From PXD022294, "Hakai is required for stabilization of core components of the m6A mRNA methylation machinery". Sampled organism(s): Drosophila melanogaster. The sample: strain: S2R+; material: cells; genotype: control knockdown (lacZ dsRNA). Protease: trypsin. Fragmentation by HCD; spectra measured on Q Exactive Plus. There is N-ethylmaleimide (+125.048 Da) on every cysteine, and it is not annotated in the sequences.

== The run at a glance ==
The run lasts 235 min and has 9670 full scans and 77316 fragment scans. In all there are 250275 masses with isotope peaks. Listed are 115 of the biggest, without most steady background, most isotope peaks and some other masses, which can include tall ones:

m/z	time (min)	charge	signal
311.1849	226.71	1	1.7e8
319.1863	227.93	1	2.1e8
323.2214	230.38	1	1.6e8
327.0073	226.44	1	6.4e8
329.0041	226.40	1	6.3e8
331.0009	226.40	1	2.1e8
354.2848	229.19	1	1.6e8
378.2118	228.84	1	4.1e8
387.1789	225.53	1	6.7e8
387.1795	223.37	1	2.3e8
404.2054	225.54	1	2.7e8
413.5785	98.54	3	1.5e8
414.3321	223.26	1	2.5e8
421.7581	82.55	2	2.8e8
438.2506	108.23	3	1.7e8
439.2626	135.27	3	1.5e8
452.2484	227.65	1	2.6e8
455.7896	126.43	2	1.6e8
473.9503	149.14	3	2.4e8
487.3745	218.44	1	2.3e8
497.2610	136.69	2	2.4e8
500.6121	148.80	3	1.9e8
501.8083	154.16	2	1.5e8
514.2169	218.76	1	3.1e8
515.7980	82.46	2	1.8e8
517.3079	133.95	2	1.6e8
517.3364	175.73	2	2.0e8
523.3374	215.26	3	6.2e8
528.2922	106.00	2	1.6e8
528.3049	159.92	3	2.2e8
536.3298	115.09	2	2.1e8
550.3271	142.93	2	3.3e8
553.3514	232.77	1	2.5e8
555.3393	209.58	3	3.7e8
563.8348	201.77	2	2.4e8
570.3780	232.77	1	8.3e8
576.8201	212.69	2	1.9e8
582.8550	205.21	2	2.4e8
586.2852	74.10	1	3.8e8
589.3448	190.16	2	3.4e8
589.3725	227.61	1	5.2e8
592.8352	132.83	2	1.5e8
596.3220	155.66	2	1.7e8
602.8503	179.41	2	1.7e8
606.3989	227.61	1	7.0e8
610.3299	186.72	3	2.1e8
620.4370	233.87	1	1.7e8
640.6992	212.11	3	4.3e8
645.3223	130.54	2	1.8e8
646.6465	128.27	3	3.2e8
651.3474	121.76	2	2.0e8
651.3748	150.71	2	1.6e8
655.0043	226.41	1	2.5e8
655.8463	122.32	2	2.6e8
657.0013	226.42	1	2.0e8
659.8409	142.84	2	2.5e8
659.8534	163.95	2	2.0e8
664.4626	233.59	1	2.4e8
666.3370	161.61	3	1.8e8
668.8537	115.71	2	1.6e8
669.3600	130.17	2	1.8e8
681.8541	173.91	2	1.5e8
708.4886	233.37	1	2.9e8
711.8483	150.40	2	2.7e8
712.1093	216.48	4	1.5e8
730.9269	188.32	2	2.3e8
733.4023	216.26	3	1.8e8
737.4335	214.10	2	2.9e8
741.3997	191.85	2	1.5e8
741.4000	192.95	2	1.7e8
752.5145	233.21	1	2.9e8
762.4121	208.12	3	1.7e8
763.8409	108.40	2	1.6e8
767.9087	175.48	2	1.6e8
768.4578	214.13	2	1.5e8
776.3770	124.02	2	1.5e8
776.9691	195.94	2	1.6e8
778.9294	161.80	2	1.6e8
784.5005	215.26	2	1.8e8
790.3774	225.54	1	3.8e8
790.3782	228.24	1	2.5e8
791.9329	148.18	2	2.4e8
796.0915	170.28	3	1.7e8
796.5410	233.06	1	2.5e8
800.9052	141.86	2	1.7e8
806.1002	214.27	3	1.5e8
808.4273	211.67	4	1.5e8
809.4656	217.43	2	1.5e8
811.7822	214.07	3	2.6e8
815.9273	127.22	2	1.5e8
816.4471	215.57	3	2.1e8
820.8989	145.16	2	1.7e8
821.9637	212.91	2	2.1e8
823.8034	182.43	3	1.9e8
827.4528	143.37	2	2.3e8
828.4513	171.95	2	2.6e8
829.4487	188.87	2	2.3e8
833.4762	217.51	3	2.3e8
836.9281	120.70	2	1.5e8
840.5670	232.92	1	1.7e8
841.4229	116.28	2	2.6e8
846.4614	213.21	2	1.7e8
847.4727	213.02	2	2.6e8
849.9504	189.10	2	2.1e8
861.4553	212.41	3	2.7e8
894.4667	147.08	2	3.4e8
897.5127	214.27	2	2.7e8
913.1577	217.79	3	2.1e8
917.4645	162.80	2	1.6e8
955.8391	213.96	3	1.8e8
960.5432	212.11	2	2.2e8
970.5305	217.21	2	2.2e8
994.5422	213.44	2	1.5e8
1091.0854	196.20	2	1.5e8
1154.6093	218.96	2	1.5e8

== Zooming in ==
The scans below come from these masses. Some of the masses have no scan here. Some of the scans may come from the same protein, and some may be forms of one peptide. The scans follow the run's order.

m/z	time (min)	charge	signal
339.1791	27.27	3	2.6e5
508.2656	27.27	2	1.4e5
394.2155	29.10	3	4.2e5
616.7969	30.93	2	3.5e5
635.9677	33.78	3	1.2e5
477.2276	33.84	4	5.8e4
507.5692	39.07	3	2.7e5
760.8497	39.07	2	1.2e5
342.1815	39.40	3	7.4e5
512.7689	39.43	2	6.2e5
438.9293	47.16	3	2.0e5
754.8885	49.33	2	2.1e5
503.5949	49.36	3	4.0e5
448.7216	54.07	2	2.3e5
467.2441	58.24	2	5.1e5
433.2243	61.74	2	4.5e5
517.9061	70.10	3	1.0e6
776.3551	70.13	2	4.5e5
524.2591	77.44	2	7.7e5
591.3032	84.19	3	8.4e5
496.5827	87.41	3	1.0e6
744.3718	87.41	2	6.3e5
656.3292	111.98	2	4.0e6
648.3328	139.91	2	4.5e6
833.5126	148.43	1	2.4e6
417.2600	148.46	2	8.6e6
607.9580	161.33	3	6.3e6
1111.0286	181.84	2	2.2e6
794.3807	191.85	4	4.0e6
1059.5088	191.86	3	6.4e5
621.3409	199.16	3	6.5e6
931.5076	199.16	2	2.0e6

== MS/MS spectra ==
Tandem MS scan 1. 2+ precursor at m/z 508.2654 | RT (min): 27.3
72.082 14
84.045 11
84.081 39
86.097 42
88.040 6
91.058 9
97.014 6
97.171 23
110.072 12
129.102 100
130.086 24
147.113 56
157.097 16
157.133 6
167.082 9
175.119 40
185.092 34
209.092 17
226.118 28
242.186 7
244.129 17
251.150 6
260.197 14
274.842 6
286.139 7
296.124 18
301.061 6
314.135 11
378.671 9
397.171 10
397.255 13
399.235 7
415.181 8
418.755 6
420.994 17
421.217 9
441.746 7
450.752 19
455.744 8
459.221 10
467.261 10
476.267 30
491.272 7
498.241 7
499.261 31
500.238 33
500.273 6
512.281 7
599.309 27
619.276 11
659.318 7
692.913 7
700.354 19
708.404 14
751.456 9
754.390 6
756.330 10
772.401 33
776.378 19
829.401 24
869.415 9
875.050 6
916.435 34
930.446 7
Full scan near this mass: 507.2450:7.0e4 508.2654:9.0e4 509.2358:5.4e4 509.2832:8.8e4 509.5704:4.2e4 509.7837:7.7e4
First choice: DKLM(+15.99)DHIK 0.99
Protein: Structural maintenance of chromosomes protein (SMC1, Q9VCD8)
Matched peaks: 84.08 (immonium K-NH3), 86.10 (immonium L/I), 88.04 (a1), 110.07 (immonium H), 129.10 (y1-H2O), 130.09 (y1-NH3), 147.11 (y1), 226.12 (b2-H2O), 242.19 (y2-H2O), 244.13 (b2), 260.20 (y2), 378.67 (b6++), 397.26 (y3), 418.76 (y7-CH4SO++), 441.75 (y7-H2O++), 450.75 (y7++), 476.27 (precursor-CH4SO++), 499.26 (precursor-H2O++), 512.28 (y4), 619.28 (b5), 659.32 (y5), 708.40 (y6-CH4SO), 754.39 (y6-H2O), 756.33 (b6), 772.40 (y6), 869.42 (b7)

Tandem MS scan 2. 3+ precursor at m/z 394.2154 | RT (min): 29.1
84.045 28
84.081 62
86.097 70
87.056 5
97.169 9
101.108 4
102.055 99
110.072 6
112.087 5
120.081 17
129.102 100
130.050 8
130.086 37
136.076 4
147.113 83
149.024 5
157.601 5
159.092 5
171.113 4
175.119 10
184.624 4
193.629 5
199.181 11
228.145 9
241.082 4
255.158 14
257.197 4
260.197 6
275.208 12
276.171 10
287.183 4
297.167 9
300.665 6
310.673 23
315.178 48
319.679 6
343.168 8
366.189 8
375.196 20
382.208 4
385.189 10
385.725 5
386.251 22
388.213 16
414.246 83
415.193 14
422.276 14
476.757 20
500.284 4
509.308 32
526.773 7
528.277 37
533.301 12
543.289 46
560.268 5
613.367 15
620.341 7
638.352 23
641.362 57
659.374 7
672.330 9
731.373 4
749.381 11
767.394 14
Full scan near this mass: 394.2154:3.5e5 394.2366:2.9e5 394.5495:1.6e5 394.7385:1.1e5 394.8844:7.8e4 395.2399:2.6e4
First choice: RASVEESFKK 0.99
Protein: Structural maintenance of chromosomes protein (SMC1, Q9VCD8)
Matched peaks: 84.05 (immonium E-H2O), 84.08 (immonium K-NH3), 101.11 (immonium K), 102.06 (immonium E), 112.09 (immonium R-NH3), 120.08 (immonium F), 129.10 (y1-H2O), 130.09 (y1-NH3), 147.11 (y1), 228.15 (b2), 255.16 (y4++), 257.20 (y2-H2O), 275.21 (y2), 276.17 (int. FK), 287.18 (a3), 297.17 (b3-H2O), 310.67 (y5-H2O++), 315.18 (b3), 319.68 (y5++), 375.20 (y6-H2O++), 386.25 (a4), 388.21 (precursor-H2O+++), 414.25 (b4), 422.28 (y3), 509.31 (y4), 543.29 (b5), 620.34 (y5-H2O), 638.35 (y5), 672.33 (b6), 749.38 (y6-H2O), 767.39 (y6)

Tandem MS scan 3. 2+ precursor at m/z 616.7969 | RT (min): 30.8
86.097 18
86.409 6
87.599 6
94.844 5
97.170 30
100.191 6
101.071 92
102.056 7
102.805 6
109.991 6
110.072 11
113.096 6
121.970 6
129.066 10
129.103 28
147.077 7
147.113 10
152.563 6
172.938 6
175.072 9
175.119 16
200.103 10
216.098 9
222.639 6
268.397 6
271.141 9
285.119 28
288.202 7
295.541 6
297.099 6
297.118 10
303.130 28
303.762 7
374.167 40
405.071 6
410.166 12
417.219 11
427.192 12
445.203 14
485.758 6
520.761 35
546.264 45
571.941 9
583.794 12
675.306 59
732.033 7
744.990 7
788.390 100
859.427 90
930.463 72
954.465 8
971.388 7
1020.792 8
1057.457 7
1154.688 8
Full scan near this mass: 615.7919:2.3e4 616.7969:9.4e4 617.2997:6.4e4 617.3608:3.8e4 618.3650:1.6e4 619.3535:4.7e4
First choice: SSQAALEEQNR 0.99
Protein: Structural maintenance of chromosomes protein (SMC1, Q9VCD8)
Matched peaks: 86.10 (immonium L/I), 101.07 (immonium Q), 102.06 (immonium E), 147.08 (a2), 175.07 (b2), 175.12 (y1), 200.10 (int. QA), 216.10 (int. SQ), 271.14 (int. QAA), 285.12 (b3-H2O), 303.13 (b3), 374.17 (b4), 417.22 (y3), 427.19 (b5-H2O), 445.20 (b5), 520.76 (y9-H2O++), 546.26 (y4), 675.31 (y5), 788.39 (y6), 859.43 (y7), 930.46 (y8)

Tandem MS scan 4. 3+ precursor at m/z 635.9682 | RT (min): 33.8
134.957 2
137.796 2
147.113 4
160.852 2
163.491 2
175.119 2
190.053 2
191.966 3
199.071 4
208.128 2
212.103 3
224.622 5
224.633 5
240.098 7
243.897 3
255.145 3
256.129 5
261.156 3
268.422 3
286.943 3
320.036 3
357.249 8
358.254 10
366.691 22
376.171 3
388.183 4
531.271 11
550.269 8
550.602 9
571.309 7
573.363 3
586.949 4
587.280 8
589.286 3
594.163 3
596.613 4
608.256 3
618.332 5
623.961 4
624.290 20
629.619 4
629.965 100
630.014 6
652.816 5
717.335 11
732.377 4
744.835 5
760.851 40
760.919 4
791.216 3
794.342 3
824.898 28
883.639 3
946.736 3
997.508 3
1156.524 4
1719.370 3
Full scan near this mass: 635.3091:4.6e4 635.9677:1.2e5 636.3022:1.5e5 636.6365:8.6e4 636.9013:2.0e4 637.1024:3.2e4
First choice: EQKSEQDTLDGETNRR 0.90
Protein: Structural maintenance of chromosomes protein (SMC1, Q9VCD8)
Matched peaks: 175.12 (y1), 240.10 (b2-H2O), 366.69 (y6++), 531.27 (y9++), 550.27 (y14+++), 550.60 (y14+++ isotope), 629.97 (precursor-H2O+++), 652.82 (y11++), 717.34 (y12++), 732.38 (y6), 760.85 (y13++), 824.90 (y14++)

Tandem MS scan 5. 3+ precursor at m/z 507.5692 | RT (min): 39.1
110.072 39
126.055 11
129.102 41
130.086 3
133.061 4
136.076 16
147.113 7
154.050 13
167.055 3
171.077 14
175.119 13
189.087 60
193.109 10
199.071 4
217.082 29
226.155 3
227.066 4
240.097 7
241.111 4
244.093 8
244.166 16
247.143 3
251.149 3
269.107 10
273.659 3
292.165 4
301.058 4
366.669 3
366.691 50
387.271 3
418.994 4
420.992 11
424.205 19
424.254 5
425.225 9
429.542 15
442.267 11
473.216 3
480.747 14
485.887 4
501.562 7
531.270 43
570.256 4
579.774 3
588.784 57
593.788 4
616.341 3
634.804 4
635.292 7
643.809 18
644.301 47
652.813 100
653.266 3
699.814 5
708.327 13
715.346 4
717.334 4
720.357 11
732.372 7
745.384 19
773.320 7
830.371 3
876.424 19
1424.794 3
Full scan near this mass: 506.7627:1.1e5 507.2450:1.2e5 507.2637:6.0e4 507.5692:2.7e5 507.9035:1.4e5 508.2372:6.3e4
Compared with scan 4, the neutral mass is about 385.20 Da lighter. The peaks in common include scan 4's y1, y6, y6++, y9++, y11++ and y12++.
First choice: SEQDTLDGETNRR 0.99
Protein: Structural maintenance of chromosomes protein (SMC1, Q9VCD8)
Matched peaks: 175.12 (y1), 189.09 (a2), 199.07 (b2-H2O), 217.08 (b2), 244.09 (int. QD), 273.66 (y4++), 366.69 (y6++), 424.21 (y7++), 480.75 (y8++), 501.56 (precursor-H2O+++), 531.27 (y9++), 579.77 (y10-H2O++), 588.78 (y10++), 643.81 (y11-H2O++), 644.30 (y11-NH3++), 652.81 (y11++), 708.33 (y12-H2O++), 715.35 (y6-NH3), 717.33 (y12++), 732.37 (y6), 830.37 (y7-NH3)

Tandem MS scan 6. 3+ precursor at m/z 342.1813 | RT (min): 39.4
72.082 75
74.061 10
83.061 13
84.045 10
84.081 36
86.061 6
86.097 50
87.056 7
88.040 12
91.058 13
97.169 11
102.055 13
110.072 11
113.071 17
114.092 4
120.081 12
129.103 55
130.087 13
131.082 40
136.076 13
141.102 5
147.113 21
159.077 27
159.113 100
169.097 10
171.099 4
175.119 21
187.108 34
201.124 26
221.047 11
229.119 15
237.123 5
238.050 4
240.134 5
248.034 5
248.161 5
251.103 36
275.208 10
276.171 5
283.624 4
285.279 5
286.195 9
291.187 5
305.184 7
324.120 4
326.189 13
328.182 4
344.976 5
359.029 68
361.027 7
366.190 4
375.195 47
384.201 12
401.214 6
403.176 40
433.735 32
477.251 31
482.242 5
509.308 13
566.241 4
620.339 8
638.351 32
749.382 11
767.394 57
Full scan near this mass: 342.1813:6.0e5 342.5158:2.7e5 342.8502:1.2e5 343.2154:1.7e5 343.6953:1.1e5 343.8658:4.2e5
Compared with scan 2, this peptide measures about 156.10 Da lighter. Shared peaks include that scan's y1, y2, y4, y5 and y6. Moved by the same mass: that scan's b3 to 159.08 (b2 here).
First choice: ASVEESFKK 0.99
Protein: Structural maintenance of chromosomes protein (SMC1, Q9VCD8)
Matched peaks: 72.08 (immonium V), 74.06 (y1++), 84.05 (immonium E-H2O), 84.08 (immonium K-NH3), 102.06 (immonium E), 120.08 (immonium F), 129.10 (y1-H2O), 130.09 (y1-NH3), 131.08 (a2), 147.11 (y1), 159.08 (b2), 240.13 (b3-H2O), 275.21 (y2), 375.20 (y6-H2O++), 384.20 (y6++), 433.74 (y7++), 477.25 (y8++), 509.31 (y4), 620.34 (y5-H2O), 638.35 (y5), 749.38 (y6-H2O), 767.39 (y6)

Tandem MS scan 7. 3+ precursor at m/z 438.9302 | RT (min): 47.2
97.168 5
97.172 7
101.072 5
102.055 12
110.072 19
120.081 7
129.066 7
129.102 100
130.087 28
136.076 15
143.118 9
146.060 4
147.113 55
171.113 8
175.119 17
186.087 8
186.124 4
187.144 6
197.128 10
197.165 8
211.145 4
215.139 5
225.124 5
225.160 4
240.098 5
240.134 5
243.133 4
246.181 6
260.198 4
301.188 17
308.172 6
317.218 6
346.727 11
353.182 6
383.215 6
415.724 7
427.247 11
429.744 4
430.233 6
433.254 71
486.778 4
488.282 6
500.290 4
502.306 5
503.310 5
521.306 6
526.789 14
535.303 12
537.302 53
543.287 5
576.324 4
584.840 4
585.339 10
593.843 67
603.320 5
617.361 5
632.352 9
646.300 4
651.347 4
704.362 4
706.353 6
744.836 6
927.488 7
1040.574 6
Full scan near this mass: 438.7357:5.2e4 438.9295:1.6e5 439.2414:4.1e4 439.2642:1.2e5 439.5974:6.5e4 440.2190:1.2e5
First choice: KLTLQREEAVK 0.99
Protein: Structural maintenance of chromosomes protein (SMC1, Q9VCD8)
Matched peaks: 101.07 (immonium Q), 102.06 (immonium E), 129.10 (y1-H2O), 130.09 (y1-NH3), 143.12 (int. AV-CO), 147.11 (y1), 171.11 (int. AV), 187.14 (int. LT-CO), 197.13 (int. LT-H2O), 215.14 (int. LT), 225.16 (b2-NH3), 246.18 (y2), 317.22 (y3), 430.23 (y7++), 433.25 (precursor-NH3+++), 486.78 (y8++), 526.79 (b9-NH3++), 535.30 (b9++), 537.30 (y9++), 576.32 (b10-NH3++), 584.84 (b10++), 593.84 (y10++)

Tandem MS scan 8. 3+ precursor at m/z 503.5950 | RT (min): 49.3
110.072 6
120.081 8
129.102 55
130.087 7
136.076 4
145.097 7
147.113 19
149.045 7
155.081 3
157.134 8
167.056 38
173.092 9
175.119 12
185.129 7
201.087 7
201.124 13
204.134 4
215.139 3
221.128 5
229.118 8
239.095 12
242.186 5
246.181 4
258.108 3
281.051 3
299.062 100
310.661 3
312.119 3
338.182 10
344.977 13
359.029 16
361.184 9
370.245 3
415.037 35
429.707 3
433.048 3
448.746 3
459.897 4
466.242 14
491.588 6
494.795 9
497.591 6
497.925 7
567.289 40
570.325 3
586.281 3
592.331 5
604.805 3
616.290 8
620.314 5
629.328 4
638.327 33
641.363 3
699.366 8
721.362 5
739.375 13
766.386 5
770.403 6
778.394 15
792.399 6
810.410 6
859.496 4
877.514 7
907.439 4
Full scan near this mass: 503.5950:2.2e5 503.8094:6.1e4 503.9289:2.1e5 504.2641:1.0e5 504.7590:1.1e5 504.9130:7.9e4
First choice: LKQEAEATATQYR 0.99
Protein: Structural maintenance of chromosomes protein (SMC1, Q9VCD8)
Matched peaks: 136.08 (immonium Y), 175.12 (y1), 242.19 (b2), 310.66 (y5-H2O++), 338.18 (y2), 361.18 (y6-H2O++), 370.25 (b3), 466.24 (y3), 497.59 (precursor-H2O+++), 497.93 (precursor-H2O+++ isotope), 567.29 (y4), 570.33 (b5), 620.31 (y5-H2O), 638.33 (y5), 699.37 (b6), 721.36 (y6-H2O), 739.38 (y6), 770.40 (b7), 792.40 (y7-H2O), 810.41 (y7)

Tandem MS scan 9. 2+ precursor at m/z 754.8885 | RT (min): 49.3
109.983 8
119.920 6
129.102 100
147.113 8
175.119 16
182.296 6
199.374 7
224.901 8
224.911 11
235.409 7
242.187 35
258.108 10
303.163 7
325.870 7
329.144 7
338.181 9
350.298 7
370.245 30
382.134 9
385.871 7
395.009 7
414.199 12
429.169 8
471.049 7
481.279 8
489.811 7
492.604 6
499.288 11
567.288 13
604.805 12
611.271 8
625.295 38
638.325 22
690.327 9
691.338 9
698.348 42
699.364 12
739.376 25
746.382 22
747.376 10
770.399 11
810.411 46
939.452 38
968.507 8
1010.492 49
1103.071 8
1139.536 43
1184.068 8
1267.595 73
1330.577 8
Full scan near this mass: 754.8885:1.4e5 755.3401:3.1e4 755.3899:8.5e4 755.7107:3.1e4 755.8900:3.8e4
Same neutral mass as scan 8, in a different charge state and at about the same time. Recurring here: that scan's b6, b7, y1, y2, y4, y5, y6 and y7.
First choice: LKQEAEATATQYR 0.99
Protein: Structural maintenance of chromosomes protein (SMC1, Q9VCD8)
Matched peaks: 175.12 (y1), 242.19 (b2), 258.11 (int. QE), 329.14 (int. QEA), 338.18 (y2), 370.25 (b3), 481.28 (b4-H2O), 499.29 (b4), 567.29 (y4), 625.30 (y11-H2O++), 638.33 (y5), 698.35 (y12++), 699.36 (b6), 739.38 (y6), 746.38 (precursor-NH3++), 770.40 (b7), 810.41 (y7), 939.45 (y8), 1010.49 (y9), 1139.54 (y10), 1267.60 (y11)

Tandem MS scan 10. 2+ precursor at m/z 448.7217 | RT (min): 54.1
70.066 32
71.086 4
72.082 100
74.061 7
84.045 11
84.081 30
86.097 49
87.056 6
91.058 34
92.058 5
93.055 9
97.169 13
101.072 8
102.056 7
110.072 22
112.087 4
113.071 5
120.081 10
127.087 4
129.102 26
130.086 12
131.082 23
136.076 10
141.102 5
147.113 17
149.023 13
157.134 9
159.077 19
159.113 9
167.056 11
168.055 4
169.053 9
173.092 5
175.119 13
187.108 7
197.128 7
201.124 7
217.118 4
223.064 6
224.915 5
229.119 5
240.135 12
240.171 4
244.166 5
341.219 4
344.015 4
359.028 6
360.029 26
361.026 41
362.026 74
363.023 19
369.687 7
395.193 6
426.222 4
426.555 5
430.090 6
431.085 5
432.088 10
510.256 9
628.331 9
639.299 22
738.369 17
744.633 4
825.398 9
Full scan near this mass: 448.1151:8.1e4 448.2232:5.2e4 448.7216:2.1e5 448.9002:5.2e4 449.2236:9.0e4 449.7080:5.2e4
Against scan 6, this peptide measures about 128.09 Da lighter. The peaks in common include scan 6's b2 and y1. Shifted by that mass, divided by the ion's charge: scan 6's y5 to 510.26 (y4 here), y6 to 639.30 (y5 here), y7++ to 369.69 (y6++ here).
First choice: ASVEESFK 0.99
Protein: Structural maintenance of chromosomes protein (SMC1, Q9VCD8)
Matched peaks: 72.08 (immonium V), 84.05 (immonium E-H2O), 84.08 (immonium K-NH3), 102.06 (immonium E), 120.08 (immonium F), 129.10 (y1-H2O), 130.09 (y1-NH3), 131.08 (a2), 147.11 (y1), 159.08 (b2), 240.14 (b3-H2O), 369.69 (y6++), 510.26 (y4), 639.30 (y5), 738.37 (y6), 825.40 (y7)

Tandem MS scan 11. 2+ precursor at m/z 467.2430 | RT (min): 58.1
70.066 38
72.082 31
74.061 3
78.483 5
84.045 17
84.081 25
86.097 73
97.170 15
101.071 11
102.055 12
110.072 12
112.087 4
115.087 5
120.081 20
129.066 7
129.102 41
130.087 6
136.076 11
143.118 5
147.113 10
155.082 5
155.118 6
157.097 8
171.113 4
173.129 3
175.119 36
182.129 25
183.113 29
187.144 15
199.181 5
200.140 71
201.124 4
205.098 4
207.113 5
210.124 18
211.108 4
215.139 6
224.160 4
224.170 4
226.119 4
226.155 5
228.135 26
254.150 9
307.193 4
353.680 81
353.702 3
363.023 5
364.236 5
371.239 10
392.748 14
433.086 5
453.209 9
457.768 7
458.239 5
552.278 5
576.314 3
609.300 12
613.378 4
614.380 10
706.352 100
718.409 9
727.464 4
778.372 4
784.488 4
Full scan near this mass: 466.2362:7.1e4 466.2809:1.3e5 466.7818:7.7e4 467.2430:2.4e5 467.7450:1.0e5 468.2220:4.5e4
First choice: QVPGVYDR 0.99
Protein: Structural maintenance of chromosomes protein (SMC1, Q9VCD8)
Matched peaks: 70.07 (immonium P), 72.08 (immonium V), 84.05 (immonium Q-NH3), 101.07 (a1), 112.09 (immonium R-NH3), 129.10 (int. GV-CO), 136.08 (immonium Y), 155.08 (int. PG), 157.10 (int. GV), 175.12 (y1), 200.14 (a2), 210.12 (b2-H2O), 211.11 (b2-NH3), 228.14 (b2), 254.15 (int. VPG), 353.68 (y6++), 453.21 (y3), 458.24 (precursor-H2O++), 552.28 (y4), 609.30 (y5), 706.35 (y6)

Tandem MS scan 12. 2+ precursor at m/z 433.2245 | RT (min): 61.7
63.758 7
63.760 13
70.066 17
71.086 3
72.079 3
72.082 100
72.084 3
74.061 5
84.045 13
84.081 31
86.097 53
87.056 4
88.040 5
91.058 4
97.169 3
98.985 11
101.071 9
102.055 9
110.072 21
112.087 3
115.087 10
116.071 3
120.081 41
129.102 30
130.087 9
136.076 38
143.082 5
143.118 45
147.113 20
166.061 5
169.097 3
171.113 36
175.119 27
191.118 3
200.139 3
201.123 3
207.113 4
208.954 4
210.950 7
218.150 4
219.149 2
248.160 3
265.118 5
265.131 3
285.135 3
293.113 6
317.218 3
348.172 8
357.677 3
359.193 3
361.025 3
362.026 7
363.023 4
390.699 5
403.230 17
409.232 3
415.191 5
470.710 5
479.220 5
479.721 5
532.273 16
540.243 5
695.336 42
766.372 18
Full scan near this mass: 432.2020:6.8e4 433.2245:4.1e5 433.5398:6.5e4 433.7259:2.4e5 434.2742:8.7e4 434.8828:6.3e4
First choice: VAYEIDR 0.99
Protein: Structural maintenance of chromosomes protein (SMC1, Q9VCD8)
Matched peaks: 72.08 (immonium V), 84.05 (immonium E-H2O), 86.10 (immonium L/I), 88.04 (immonium D), 102.06 (immonium E), 112.09 (immonium R-NH3), 136.08 (immonium Y), 143.12 (a2), 171.11 (b2), 175.12 (y1), 265.12 (int. YE-CO), 293.11 (int. YE), 348.17 (y5++), 403.23 (y3), 532.27 (y4), 695.34 (y5), 766.37 (y6)

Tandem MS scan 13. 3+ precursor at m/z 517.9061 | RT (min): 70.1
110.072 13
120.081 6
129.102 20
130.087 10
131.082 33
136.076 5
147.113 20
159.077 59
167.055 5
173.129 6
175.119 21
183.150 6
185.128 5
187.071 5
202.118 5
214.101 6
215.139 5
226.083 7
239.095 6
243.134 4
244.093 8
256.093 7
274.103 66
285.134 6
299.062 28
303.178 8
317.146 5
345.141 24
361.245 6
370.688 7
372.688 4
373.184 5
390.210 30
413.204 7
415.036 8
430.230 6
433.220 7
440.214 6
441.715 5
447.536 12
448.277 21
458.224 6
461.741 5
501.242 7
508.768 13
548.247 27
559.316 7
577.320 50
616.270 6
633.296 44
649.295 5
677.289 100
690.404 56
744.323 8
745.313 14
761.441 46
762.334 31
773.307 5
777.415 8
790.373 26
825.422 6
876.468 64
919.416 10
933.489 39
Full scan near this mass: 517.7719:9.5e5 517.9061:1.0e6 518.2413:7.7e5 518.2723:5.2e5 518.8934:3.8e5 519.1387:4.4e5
First choice: RFEDEIENESQR 0.99
Protein: Structural maintenance of chromosomes protein (SMC1, Q9VCD8)
Matched peaks: 120.08 (immonium F), 175.12 (y1), 303.18 (y2), 345.14 (int. ESQ), 373.18 (y3-NH3), 390.21 (y3), 433.22 (b3), 501.24 (y4-H2O), 548.25 (b4), 616.27 (y5-NH3), 633.30 (y5), 649.30 (a5), 677.29 (b5), 744.32 (y6-H2O), 745.31 (y6-NH3), 762.33 (y6), 790.37 (b6), 919.42 (b7)

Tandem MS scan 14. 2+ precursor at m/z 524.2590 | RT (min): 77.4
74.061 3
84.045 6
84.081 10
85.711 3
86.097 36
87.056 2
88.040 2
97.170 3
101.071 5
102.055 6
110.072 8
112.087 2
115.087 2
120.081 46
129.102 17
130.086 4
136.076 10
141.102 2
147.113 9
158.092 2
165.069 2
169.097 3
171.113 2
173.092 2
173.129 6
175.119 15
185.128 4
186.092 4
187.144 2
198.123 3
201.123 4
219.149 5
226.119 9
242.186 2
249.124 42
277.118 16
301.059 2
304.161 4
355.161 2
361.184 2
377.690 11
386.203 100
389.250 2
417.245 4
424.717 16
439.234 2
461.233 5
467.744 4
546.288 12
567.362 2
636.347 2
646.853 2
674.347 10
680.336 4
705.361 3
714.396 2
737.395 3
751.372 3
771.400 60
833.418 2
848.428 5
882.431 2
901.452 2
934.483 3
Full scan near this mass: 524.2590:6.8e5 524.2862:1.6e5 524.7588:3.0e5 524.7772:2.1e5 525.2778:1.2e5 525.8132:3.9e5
First choice: FEPQEIER 0.99
Protein: Structural maintenance of chromosomes protein (SMC1, Q9VCD8)
Matched peaks: 84.05 (immonium E-H2O), 86.10 (immonium L/I), 101.07 (immonium Q), 102.06 (immonium E), 112.09 (immonium R-NH3), 120.08 (immonium F), 158.09 (y1-NH3), 175.12 (y1), 198.12 (int. PQ-CO), 226.12 (int. PQ), 249.12 (a2), 277.12 (b2), 304.16 (y2), 355.16 (int. EPQ), 377.69 (y6-NH3++), 386.20 (y6++), 417.25 (y3), 546.29 (y4), 674.35 (y5), 771.40 (y6), 882.43 (y7-H2O)

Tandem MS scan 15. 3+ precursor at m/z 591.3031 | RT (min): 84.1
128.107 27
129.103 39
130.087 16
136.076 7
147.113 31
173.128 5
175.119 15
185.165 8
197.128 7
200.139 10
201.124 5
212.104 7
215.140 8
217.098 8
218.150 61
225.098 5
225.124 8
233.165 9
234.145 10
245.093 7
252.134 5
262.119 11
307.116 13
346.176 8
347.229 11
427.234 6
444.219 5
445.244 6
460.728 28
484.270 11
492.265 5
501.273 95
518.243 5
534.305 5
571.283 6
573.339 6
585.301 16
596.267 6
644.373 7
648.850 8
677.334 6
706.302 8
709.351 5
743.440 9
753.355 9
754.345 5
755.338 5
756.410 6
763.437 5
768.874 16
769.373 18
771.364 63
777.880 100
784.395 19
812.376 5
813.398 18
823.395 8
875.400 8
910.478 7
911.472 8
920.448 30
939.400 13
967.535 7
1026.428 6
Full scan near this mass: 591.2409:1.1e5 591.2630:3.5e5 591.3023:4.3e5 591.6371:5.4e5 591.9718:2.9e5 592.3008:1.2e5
First choice: QRELEDVRDQLGDAK 0.90
Protein: Structural maintenance of chromosomes protein (SMC1, Q9VCD8)
Matched peaks: 129.10 (y1-H2O), 130.09 (y1-NH3), 147.11 (y1), 200.14 (y2-H2O), 201.12 (y2-NH3), 218.15 (y2), 492.27 (y9-H2O++), 501.27 (y9++), 571.28 (b9++), 585.30 (precursor-H2O+++), 753.36 (b6-H2O), 754.35 (b6-NH3), 768.87 (b13-H2O++), 769.37 (b13-NH3++), 771.36 (b6), 777.88 (b13++), 813.40 (b14++)

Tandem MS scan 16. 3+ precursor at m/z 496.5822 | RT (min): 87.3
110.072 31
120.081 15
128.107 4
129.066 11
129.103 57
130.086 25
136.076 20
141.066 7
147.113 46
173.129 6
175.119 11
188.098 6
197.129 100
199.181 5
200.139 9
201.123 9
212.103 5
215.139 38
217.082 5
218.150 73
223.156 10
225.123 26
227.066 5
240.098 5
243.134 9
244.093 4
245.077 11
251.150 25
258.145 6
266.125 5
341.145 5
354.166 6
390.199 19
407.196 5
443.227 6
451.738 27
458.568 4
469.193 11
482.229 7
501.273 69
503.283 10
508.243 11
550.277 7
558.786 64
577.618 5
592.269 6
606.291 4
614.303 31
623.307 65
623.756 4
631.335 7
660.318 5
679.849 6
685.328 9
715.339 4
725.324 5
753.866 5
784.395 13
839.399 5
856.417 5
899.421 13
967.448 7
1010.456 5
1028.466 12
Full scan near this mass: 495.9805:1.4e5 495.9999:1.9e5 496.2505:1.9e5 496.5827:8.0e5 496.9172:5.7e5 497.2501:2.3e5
Against scan 15, the neutral mass is about 284.16 Da lighter. The peaks in common include that scan's y1, y2 and y9++.
First choice: ELEDVRDQLGDAK 0.99
Protein: Structural maintenance of chromosomes protein (SMC1, Q9VCD8)
Matched peaks: 129.10 (y1-H2O), 130.09 (y1-NH3), 147.11 (y1), 200.14 (y2-H2O), 201.12 (y2-NH3), 215.14 (a2), 217.08 (int. ED-CO), 218.15 (y2), 225.12 (b2-H2O), 227.07 (int. ED-H2O), 243.13 (b2), 244.09 (int. DQ), 245.08 (int. ED), 354.17 (b3-H2O), 390.20 (y4), 443.23 (y8-NH3++), 451.74 (y8++), 469.19 (b4-H2O), 501.27 (y9++), 503.28 (y5), 550.28 (y10-NH3++), 558.79 (y10++), 623.31 (y11++), 679.85 (y12++), 967.45 (b8-H2O)

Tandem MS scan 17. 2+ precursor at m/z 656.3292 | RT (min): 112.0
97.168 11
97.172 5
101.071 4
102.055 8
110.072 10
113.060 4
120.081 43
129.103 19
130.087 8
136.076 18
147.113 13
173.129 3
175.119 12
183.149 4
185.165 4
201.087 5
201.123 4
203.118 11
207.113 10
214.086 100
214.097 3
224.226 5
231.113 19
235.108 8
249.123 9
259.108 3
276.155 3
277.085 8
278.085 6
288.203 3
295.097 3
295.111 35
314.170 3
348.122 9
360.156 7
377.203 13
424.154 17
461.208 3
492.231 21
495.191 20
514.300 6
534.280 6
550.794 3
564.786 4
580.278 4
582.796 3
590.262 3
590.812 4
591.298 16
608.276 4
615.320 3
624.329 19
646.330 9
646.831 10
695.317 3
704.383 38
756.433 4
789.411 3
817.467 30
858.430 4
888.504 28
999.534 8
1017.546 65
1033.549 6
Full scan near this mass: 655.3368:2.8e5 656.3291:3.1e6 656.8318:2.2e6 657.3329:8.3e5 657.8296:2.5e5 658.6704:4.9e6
First choice: FM(+15.99)EAIIVDTEK 0.99
Protein: Structural maintenance of chromosomes protein (SMC1, Q9VCD8)
Matched peaks: 102.06 (immonium E), 120.08 (immonium F), 129.10 (y1-H2O), 130.09 (y1-NH3), 147.11 (y1), 201.09 (int. EA), 231.11 (b2-CH4SO), 276.16 (y2), 277.09 (int. M(+15.99)E), 295.11 (b2), 314.17 (int. EAI), 348.12 (int. M(+15.99)EA), 360.16 (b3-CH4SO), 377.20 (y3), 424.15 (b3), 461.21 (int. M(+15.99)EAI), 492.23 (y4), 495.19 (b4), 550.79 (y10-CH4SO++), 580.28 (a5), 582.80 (y10++), 590.26 (b5-H2O), 591.30 (y5), 608.28 (b5), 624.33 (precursor-CH4SO++), 704.38 (y6), 756.43 (b7-CH4SO), 817.47 (y7), 888.50 (y8), 999.53 (y9-H2O), 1017.55 (y9)

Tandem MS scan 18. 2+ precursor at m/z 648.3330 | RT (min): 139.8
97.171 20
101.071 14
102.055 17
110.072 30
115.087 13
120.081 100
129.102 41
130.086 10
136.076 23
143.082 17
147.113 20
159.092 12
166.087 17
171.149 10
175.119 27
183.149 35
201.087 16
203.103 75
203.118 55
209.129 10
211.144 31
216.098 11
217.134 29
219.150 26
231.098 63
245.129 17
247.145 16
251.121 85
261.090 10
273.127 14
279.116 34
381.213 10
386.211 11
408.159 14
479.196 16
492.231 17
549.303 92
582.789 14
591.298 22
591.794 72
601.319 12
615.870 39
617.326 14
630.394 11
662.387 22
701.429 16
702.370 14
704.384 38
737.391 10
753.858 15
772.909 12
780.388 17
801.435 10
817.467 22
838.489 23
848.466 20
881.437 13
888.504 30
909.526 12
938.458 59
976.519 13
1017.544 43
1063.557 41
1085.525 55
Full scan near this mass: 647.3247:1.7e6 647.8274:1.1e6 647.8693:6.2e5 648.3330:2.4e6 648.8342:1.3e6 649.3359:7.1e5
Compared with scan 17, the neutral mass is about 15.99 Da lighter. Recurring here: that scan's y1, y4, y5, y6, y7, y8 and y9. Shifted by that mass: that scan's b2 to 279.12, b3 to 408.16, b4 to 479.20.
First choice: FMEAIIVDTEK 0.99
Protein: Structural maintenance of chromosomes protein (SMC1, Q9VCD8)
Matched peaks: 102.06 (immonium E), 120.08 (immonium F), 129.10 (y1-H2O), 130.09 (y1-NH3), 147.11 (y1), 251.12 (a2), 279.12 (b2), 408.16 (b3), 479.20 (b4), 492.23 (y4), 591.30 (y5), 704.38 (y6), 817.47 (y7), 888.50 (y8), 1017.54 (y9)

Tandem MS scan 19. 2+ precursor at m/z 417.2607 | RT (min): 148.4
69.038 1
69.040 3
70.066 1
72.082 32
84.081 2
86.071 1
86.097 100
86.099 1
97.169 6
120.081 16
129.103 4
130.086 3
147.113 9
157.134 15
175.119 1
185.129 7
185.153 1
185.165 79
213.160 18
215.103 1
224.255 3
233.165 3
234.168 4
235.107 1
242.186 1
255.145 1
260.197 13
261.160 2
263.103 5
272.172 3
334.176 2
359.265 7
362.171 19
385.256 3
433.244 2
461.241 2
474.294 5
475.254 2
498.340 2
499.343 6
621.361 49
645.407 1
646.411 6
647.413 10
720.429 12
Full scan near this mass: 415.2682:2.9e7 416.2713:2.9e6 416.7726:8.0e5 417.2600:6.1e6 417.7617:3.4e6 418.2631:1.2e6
First choice: LVFDVLK 0.98
Protein: Structural maintenance of chromosomes protein (SMC1, Q9VCD8)
Matched peaks: 72.08 (immonium V), 84.08 (immonium K-NH3), 86.10 (immonium L/I), 120.08 (immonium F), 129.10 (y1-H2O), 130.09 (y1-NH3), 147.11 (y1), 185.17 (a2), 213.16 (b2), 215.10 (int. DV), 235.11 (int. FD-CO), 242.19 (y2-H2O), 260.20 (y2), 263.10 (int. FD), 359.27 (y3), 362.17 (int. VFD), 461.24 (int. VFDV), 474.29 (y4), 475.25 (b4), 621.36 (y5), 720.43 (y6)

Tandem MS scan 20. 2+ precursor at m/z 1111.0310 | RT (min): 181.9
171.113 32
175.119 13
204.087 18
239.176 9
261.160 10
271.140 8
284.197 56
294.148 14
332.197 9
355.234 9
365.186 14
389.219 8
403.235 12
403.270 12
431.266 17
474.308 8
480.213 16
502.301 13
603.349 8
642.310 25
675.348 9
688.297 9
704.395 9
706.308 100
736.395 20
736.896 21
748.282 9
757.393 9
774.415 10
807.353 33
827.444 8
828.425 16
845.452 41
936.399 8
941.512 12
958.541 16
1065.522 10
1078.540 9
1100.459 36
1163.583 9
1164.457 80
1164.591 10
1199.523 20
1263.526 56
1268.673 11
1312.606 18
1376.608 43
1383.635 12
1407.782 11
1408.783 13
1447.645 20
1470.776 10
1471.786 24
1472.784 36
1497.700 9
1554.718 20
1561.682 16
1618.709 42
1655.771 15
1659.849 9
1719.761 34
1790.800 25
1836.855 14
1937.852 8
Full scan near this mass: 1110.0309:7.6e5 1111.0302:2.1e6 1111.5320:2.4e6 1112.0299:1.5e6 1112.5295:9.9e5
First choice: AVLFATGNALVCETPEDAM(+15.99)K 0.99
Protein: Structural maintenance of chromosomes protein (SMC1, Q9VCD8)
Matched peaks: 171.11 (b2), 261.16 (int. LF), 284.20 (b3), 294.15 (y2), 332.20 (int. LFA), 365.19 (y3), 403.27 (a4), 431.27 (b4), 474.31 (a5), 480.21 (y4), 502.30 (b5), 603.35 (b6), 642.31 (y6-CH4SO), 688.30 (y6-H2O), 706.31 (y6), 757.39 (b8-NH3), 774.42 (b8), 807.35 (y7), 827.44 (b9-H2O), 828.43 (b9-NH3), 845.45 (b9), 936.40 (y8), 941.51 (b10-NH3), 958.54 (b10), 1100.46 (y9-CH4SO), 1164.46 (y9), 1199.52 (y10-CH4SO), 1263.53 (y10), 1312.61 (y11-CH4SO), 1376.61 (y11), 1447.65 (y12), 1497.70 (y13-CH4SO), 1554.72 (y14-CH4SO), 1561.68 (y13), 1618.71 (y14), 1655.77 (y15-CH4SO), 1719.76 (y15), 1790.80 (y16), 1937.85 (y17)

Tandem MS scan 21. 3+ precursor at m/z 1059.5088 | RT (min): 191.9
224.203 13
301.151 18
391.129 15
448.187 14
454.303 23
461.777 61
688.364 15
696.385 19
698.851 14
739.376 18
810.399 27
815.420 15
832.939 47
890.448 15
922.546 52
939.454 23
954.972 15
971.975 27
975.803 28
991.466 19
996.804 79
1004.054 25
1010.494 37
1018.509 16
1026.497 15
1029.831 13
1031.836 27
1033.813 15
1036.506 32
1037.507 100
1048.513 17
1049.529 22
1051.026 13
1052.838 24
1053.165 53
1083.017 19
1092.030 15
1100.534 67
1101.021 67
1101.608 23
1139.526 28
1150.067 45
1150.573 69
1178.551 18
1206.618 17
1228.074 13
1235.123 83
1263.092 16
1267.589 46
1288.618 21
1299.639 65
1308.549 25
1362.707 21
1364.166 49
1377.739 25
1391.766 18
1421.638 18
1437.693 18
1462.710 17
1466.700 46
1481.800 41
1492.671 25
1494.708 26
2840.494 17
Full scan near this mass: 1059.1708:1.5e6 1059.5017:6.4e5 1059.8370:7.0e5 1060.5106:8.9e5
First choice: SVNM(+15.99)EEGLVQEYDRLKQEAEATATQYR as its M+2 isotope 0.99
Protein: Structural maintenance of chromosomes protein (SMC1, Q9VCD8)
Matched peaks: 301.15 (b3), 391.13 (int. NM(+15.99)E), 448.19 (b4), 739.38 (y6), 810.40 (y7), 832.94 (y14++), 890.45 (y15++), 939.45 (y8), 971.98 (y16++), 996.80 (y25+++), 1010.49 (y9), 1018.51 (b17++), 1029.83 (y26+++), 1036.51 (y17++), 1037.51 (precursor-CH4SO+++), 1052.84 (precursor-H2O+++), 1053.17 (precursor-NH3+++), 1083.02 (b18++), 1092.03 (y18-NH3++), 1100.53 (y18++), 1139.53 (y10), 1150.07 (y19++), 1150.57 (y19++ isotope), 1206.62 (y20++), 1235.12 (y21++), 1267.59 (y11), 1299.64 (y22++), 1364.17 (y23++), 1437.69 (y24++), 1462.71 (y25-CH4SO++), 1494.71 (y25++)

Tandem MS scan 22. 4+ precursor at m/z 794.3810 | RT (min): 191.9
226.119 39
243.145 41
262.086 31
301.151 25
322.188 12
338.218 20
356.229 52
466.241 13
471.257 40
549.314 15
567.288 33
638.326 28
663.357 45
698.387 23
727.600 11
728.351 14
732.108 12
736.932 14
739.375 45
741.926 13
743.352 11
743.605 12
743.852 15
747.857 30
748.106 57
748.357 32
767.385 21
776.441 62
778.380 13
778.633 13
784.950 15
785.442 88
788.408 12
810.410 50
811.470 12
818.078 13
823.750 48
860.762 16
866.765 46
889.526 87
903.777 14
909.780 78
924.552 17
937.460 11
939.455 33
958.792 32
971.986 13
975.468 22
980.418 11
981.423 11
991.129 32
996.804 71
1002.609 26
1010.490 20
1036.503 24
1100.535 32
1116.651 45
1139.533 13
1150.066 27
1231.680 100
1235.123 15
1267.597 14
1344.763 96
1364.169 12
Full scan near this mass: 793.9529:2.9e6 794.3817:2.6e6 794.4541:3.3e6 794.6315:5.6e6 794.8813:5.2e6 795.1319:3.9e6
Against scan 8, this peptide measures about 1665.73 Da heavier. The peaks in common include that scan's y3, y4, y5, y6 and y7.
First choice: SVNM(+15.99)EEGLVQEYDRLKQEAEATATQYR 0.99
Protein: Structural maintenance of chromosomes protein (SMC1, Q9VCD8)
Matched peaks: 301.15 (b3), 466.24 (y3), 567.29 (y4), 638.33 (y5), 739.38 (y6), 747.86 (y25++++), 748.11 (y25++++ isotope), 748.36 (y25++++ 2nd isotope), 778.38 (precursor-CH4SO++++), 778.63 (precursor-CH4SO++++ isotope), 810.41 (y7), 823.75 (y21+++), 866.77 (y22+++), 909.78 (y23+++), 939.46 (y8), 958.79 (y24+++), 971.99 (y16++), 996.80 (y25+++), 1010.49 (y9), 1036.50 (y17++), 1100.54 (y18++), 1139.53 (y10), 1150.07 (y19++), 1235.12 (y21++), 1267.60 (y11), 1364.17 (y23++)
Probably co-isolated: NKLDNLLINNLFR, charge 2, m/z 793.95; its peaks: 243.15 (b2), 322.19 (y2), 356.23 (b3), 471.26 (b4), 549.31 (y4), 663.36 (y5), 698.39 (b6), 776.44 (y6), 811.47 (b7), 889.53 (y7), 924.55 (b8), 1002.61 (y8), 1116.65 (y9), 1231.68 (y10), 1344.76 (y11)

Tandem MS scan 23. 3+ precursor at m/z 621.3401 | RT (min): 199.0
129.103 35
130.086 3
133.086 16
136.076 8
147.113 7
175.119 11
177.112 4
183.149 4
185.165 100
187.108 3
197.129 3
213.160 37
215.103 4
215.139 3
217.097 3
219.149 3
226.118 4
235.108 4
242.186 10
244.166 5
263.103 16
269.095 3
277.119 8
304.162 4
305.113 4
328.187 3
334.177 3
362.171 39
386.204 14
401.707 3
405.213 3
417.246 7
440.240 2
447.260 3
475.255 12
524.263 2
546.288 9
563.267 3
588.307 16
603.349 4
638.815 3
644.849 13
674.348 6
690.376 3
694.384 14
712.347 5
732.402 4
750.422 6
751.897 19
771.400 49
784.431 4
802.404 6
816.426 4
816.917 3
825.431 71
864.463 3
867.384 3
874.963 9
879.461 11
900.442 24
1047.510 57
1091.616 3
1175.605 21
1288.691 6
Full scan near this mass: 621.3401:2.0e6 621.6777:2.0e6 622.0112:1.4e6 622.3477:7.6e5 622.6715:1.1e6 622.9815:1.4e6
Against scan 14, this peptide measures about 814.50 Da heavier. Recurring here: scan 14's y1, y2, y3, y4, y5, y6 and y6++. Shifted by that mass: scan 14's b2 to 1091.62 (b9 here).
First choice: LVFDVLKFEPQEIER 0.99
Protein: Structural maintenance of chromosomes protein (SMC1, Q9VCD8)
Matched peaks: 175.12 (y1), 185.17 (a2), 187.11 (int. DV-CO), 213.16 (b2), 215.10 (int. DV), 226.12 (int. PQ), 235.11 (int. FD-CO), 242.19 (int. LK), 263.10 (int. FD), 277.12 (int. FE), 304.16 (y2), 328.19 (int. DVL), 362.17 (int. VFD), 386.20 (y6++), 405.21 (int. KFE), 417.25 (y3), 447.26 (a4), 475.26 (b4), 524.26 (y8++), 546.29 (y4), 588.31 (y9++), 644.85 (y10++), 674.35 (y5), 694.38 (y11++), 751.90 (y12++), 771.40 (y6), 816.43 (y13-H2O++), 816.92 (y13-NH3++), 825.43 (y13++), 874.96 (y14++), 900.44 (y7), 1047.51 (y8), 1091.62 (b9), 1175.61 (y9), 1288.69 (y10)

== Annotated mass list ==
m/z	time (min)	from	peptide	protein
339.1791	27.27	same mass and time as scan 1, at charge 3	DKLM(+15.99)DHIK	SMC1
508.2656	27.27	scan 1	DKLM(+15.99)DHIK	SMC1
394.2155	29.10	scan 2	RASVEESFKK	SMC1
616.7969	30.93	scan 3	SSQAALEEQNR	SMC1
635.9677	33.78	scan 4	EQKSEQDTLDGETNRR	SMC1
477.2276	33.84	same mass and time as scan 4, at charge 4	EQKSEQDTLDGETNRR	SMC1
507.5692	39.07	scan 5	SEQDTLDGETNRR	SMC1
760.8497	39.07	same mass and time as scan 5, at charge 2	SEQDTLDGETNRR	SMC1
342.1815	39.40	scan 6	ASVEESFKK	SMC1
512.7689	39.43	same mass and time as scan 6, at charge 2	ASVEESFKK	SMC1
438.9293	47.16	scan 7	KLTLQREEAVK	SMC1
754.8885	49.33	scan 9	LKQEAEATATQYR	SMC1
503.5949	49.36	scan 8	LKQEAEATATQYR	SMC1
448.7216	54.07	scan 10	ASVEESFK	SMC1
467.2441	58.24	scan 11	QVPGVYDR	SMC1
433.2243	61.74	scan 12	VAYEIDR	SMC1
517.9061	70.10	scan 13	RFEDEIENESQR	SMC1
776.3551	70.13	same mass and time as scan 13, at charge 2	RFEDEIENESQR	SMC1
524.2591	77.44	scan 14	FEPQEIER	SMC1
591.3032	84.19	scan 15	QRELEDVRDQLGDAK	SMC1
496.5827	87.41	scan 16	ELEDVRDQLGDAK	SMC1
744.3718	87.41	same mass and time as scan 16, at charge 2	ELEDVRDQLGDAK	SMC1
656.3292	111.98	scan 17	FM(+15.99)EAIIVDTEK	SMC1
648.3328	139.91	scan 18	FMEAIIVDTEK	SMC1
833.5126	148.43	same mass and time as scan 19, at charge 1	LVFDVLK	SMC1
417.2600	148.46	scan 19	LVFDVLK	SMC1
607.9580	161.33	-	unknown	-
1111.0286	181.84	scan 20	AVLFATGNALVCETPEDAM(+15.99)K	SMC1
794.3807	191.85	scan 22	SVNM(+15.99)EEGLVQEYDRLKQEAEATATQYR	SMC1
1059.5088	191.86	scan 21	SVNM(+15.99)EEGLVQEYDRLKQEAEATATQYR as its M+2 isotope	SMC1
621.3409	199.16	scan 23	LVFDVLKFEPQEIER	SMC1
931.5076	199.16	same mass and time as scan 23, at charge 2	LVFDVLKFEPQEIER	SMC1

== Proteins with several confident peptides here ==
- Scans 1, 2, 3, 4, 5, 6, 7, 8, 9, 10, 11, 12, 13, 14, 15, 16, 17, 18, 19, 20, 21, 22 and 23: 20 peptides of Structural maintenance of chromosomes protein (SMC1, Q9VCD8). These scans cover residues 372-383, 387-413, 422-456, 459-477, 497-511, 533-540, 563-573 and 618-659 of its 1238 residues.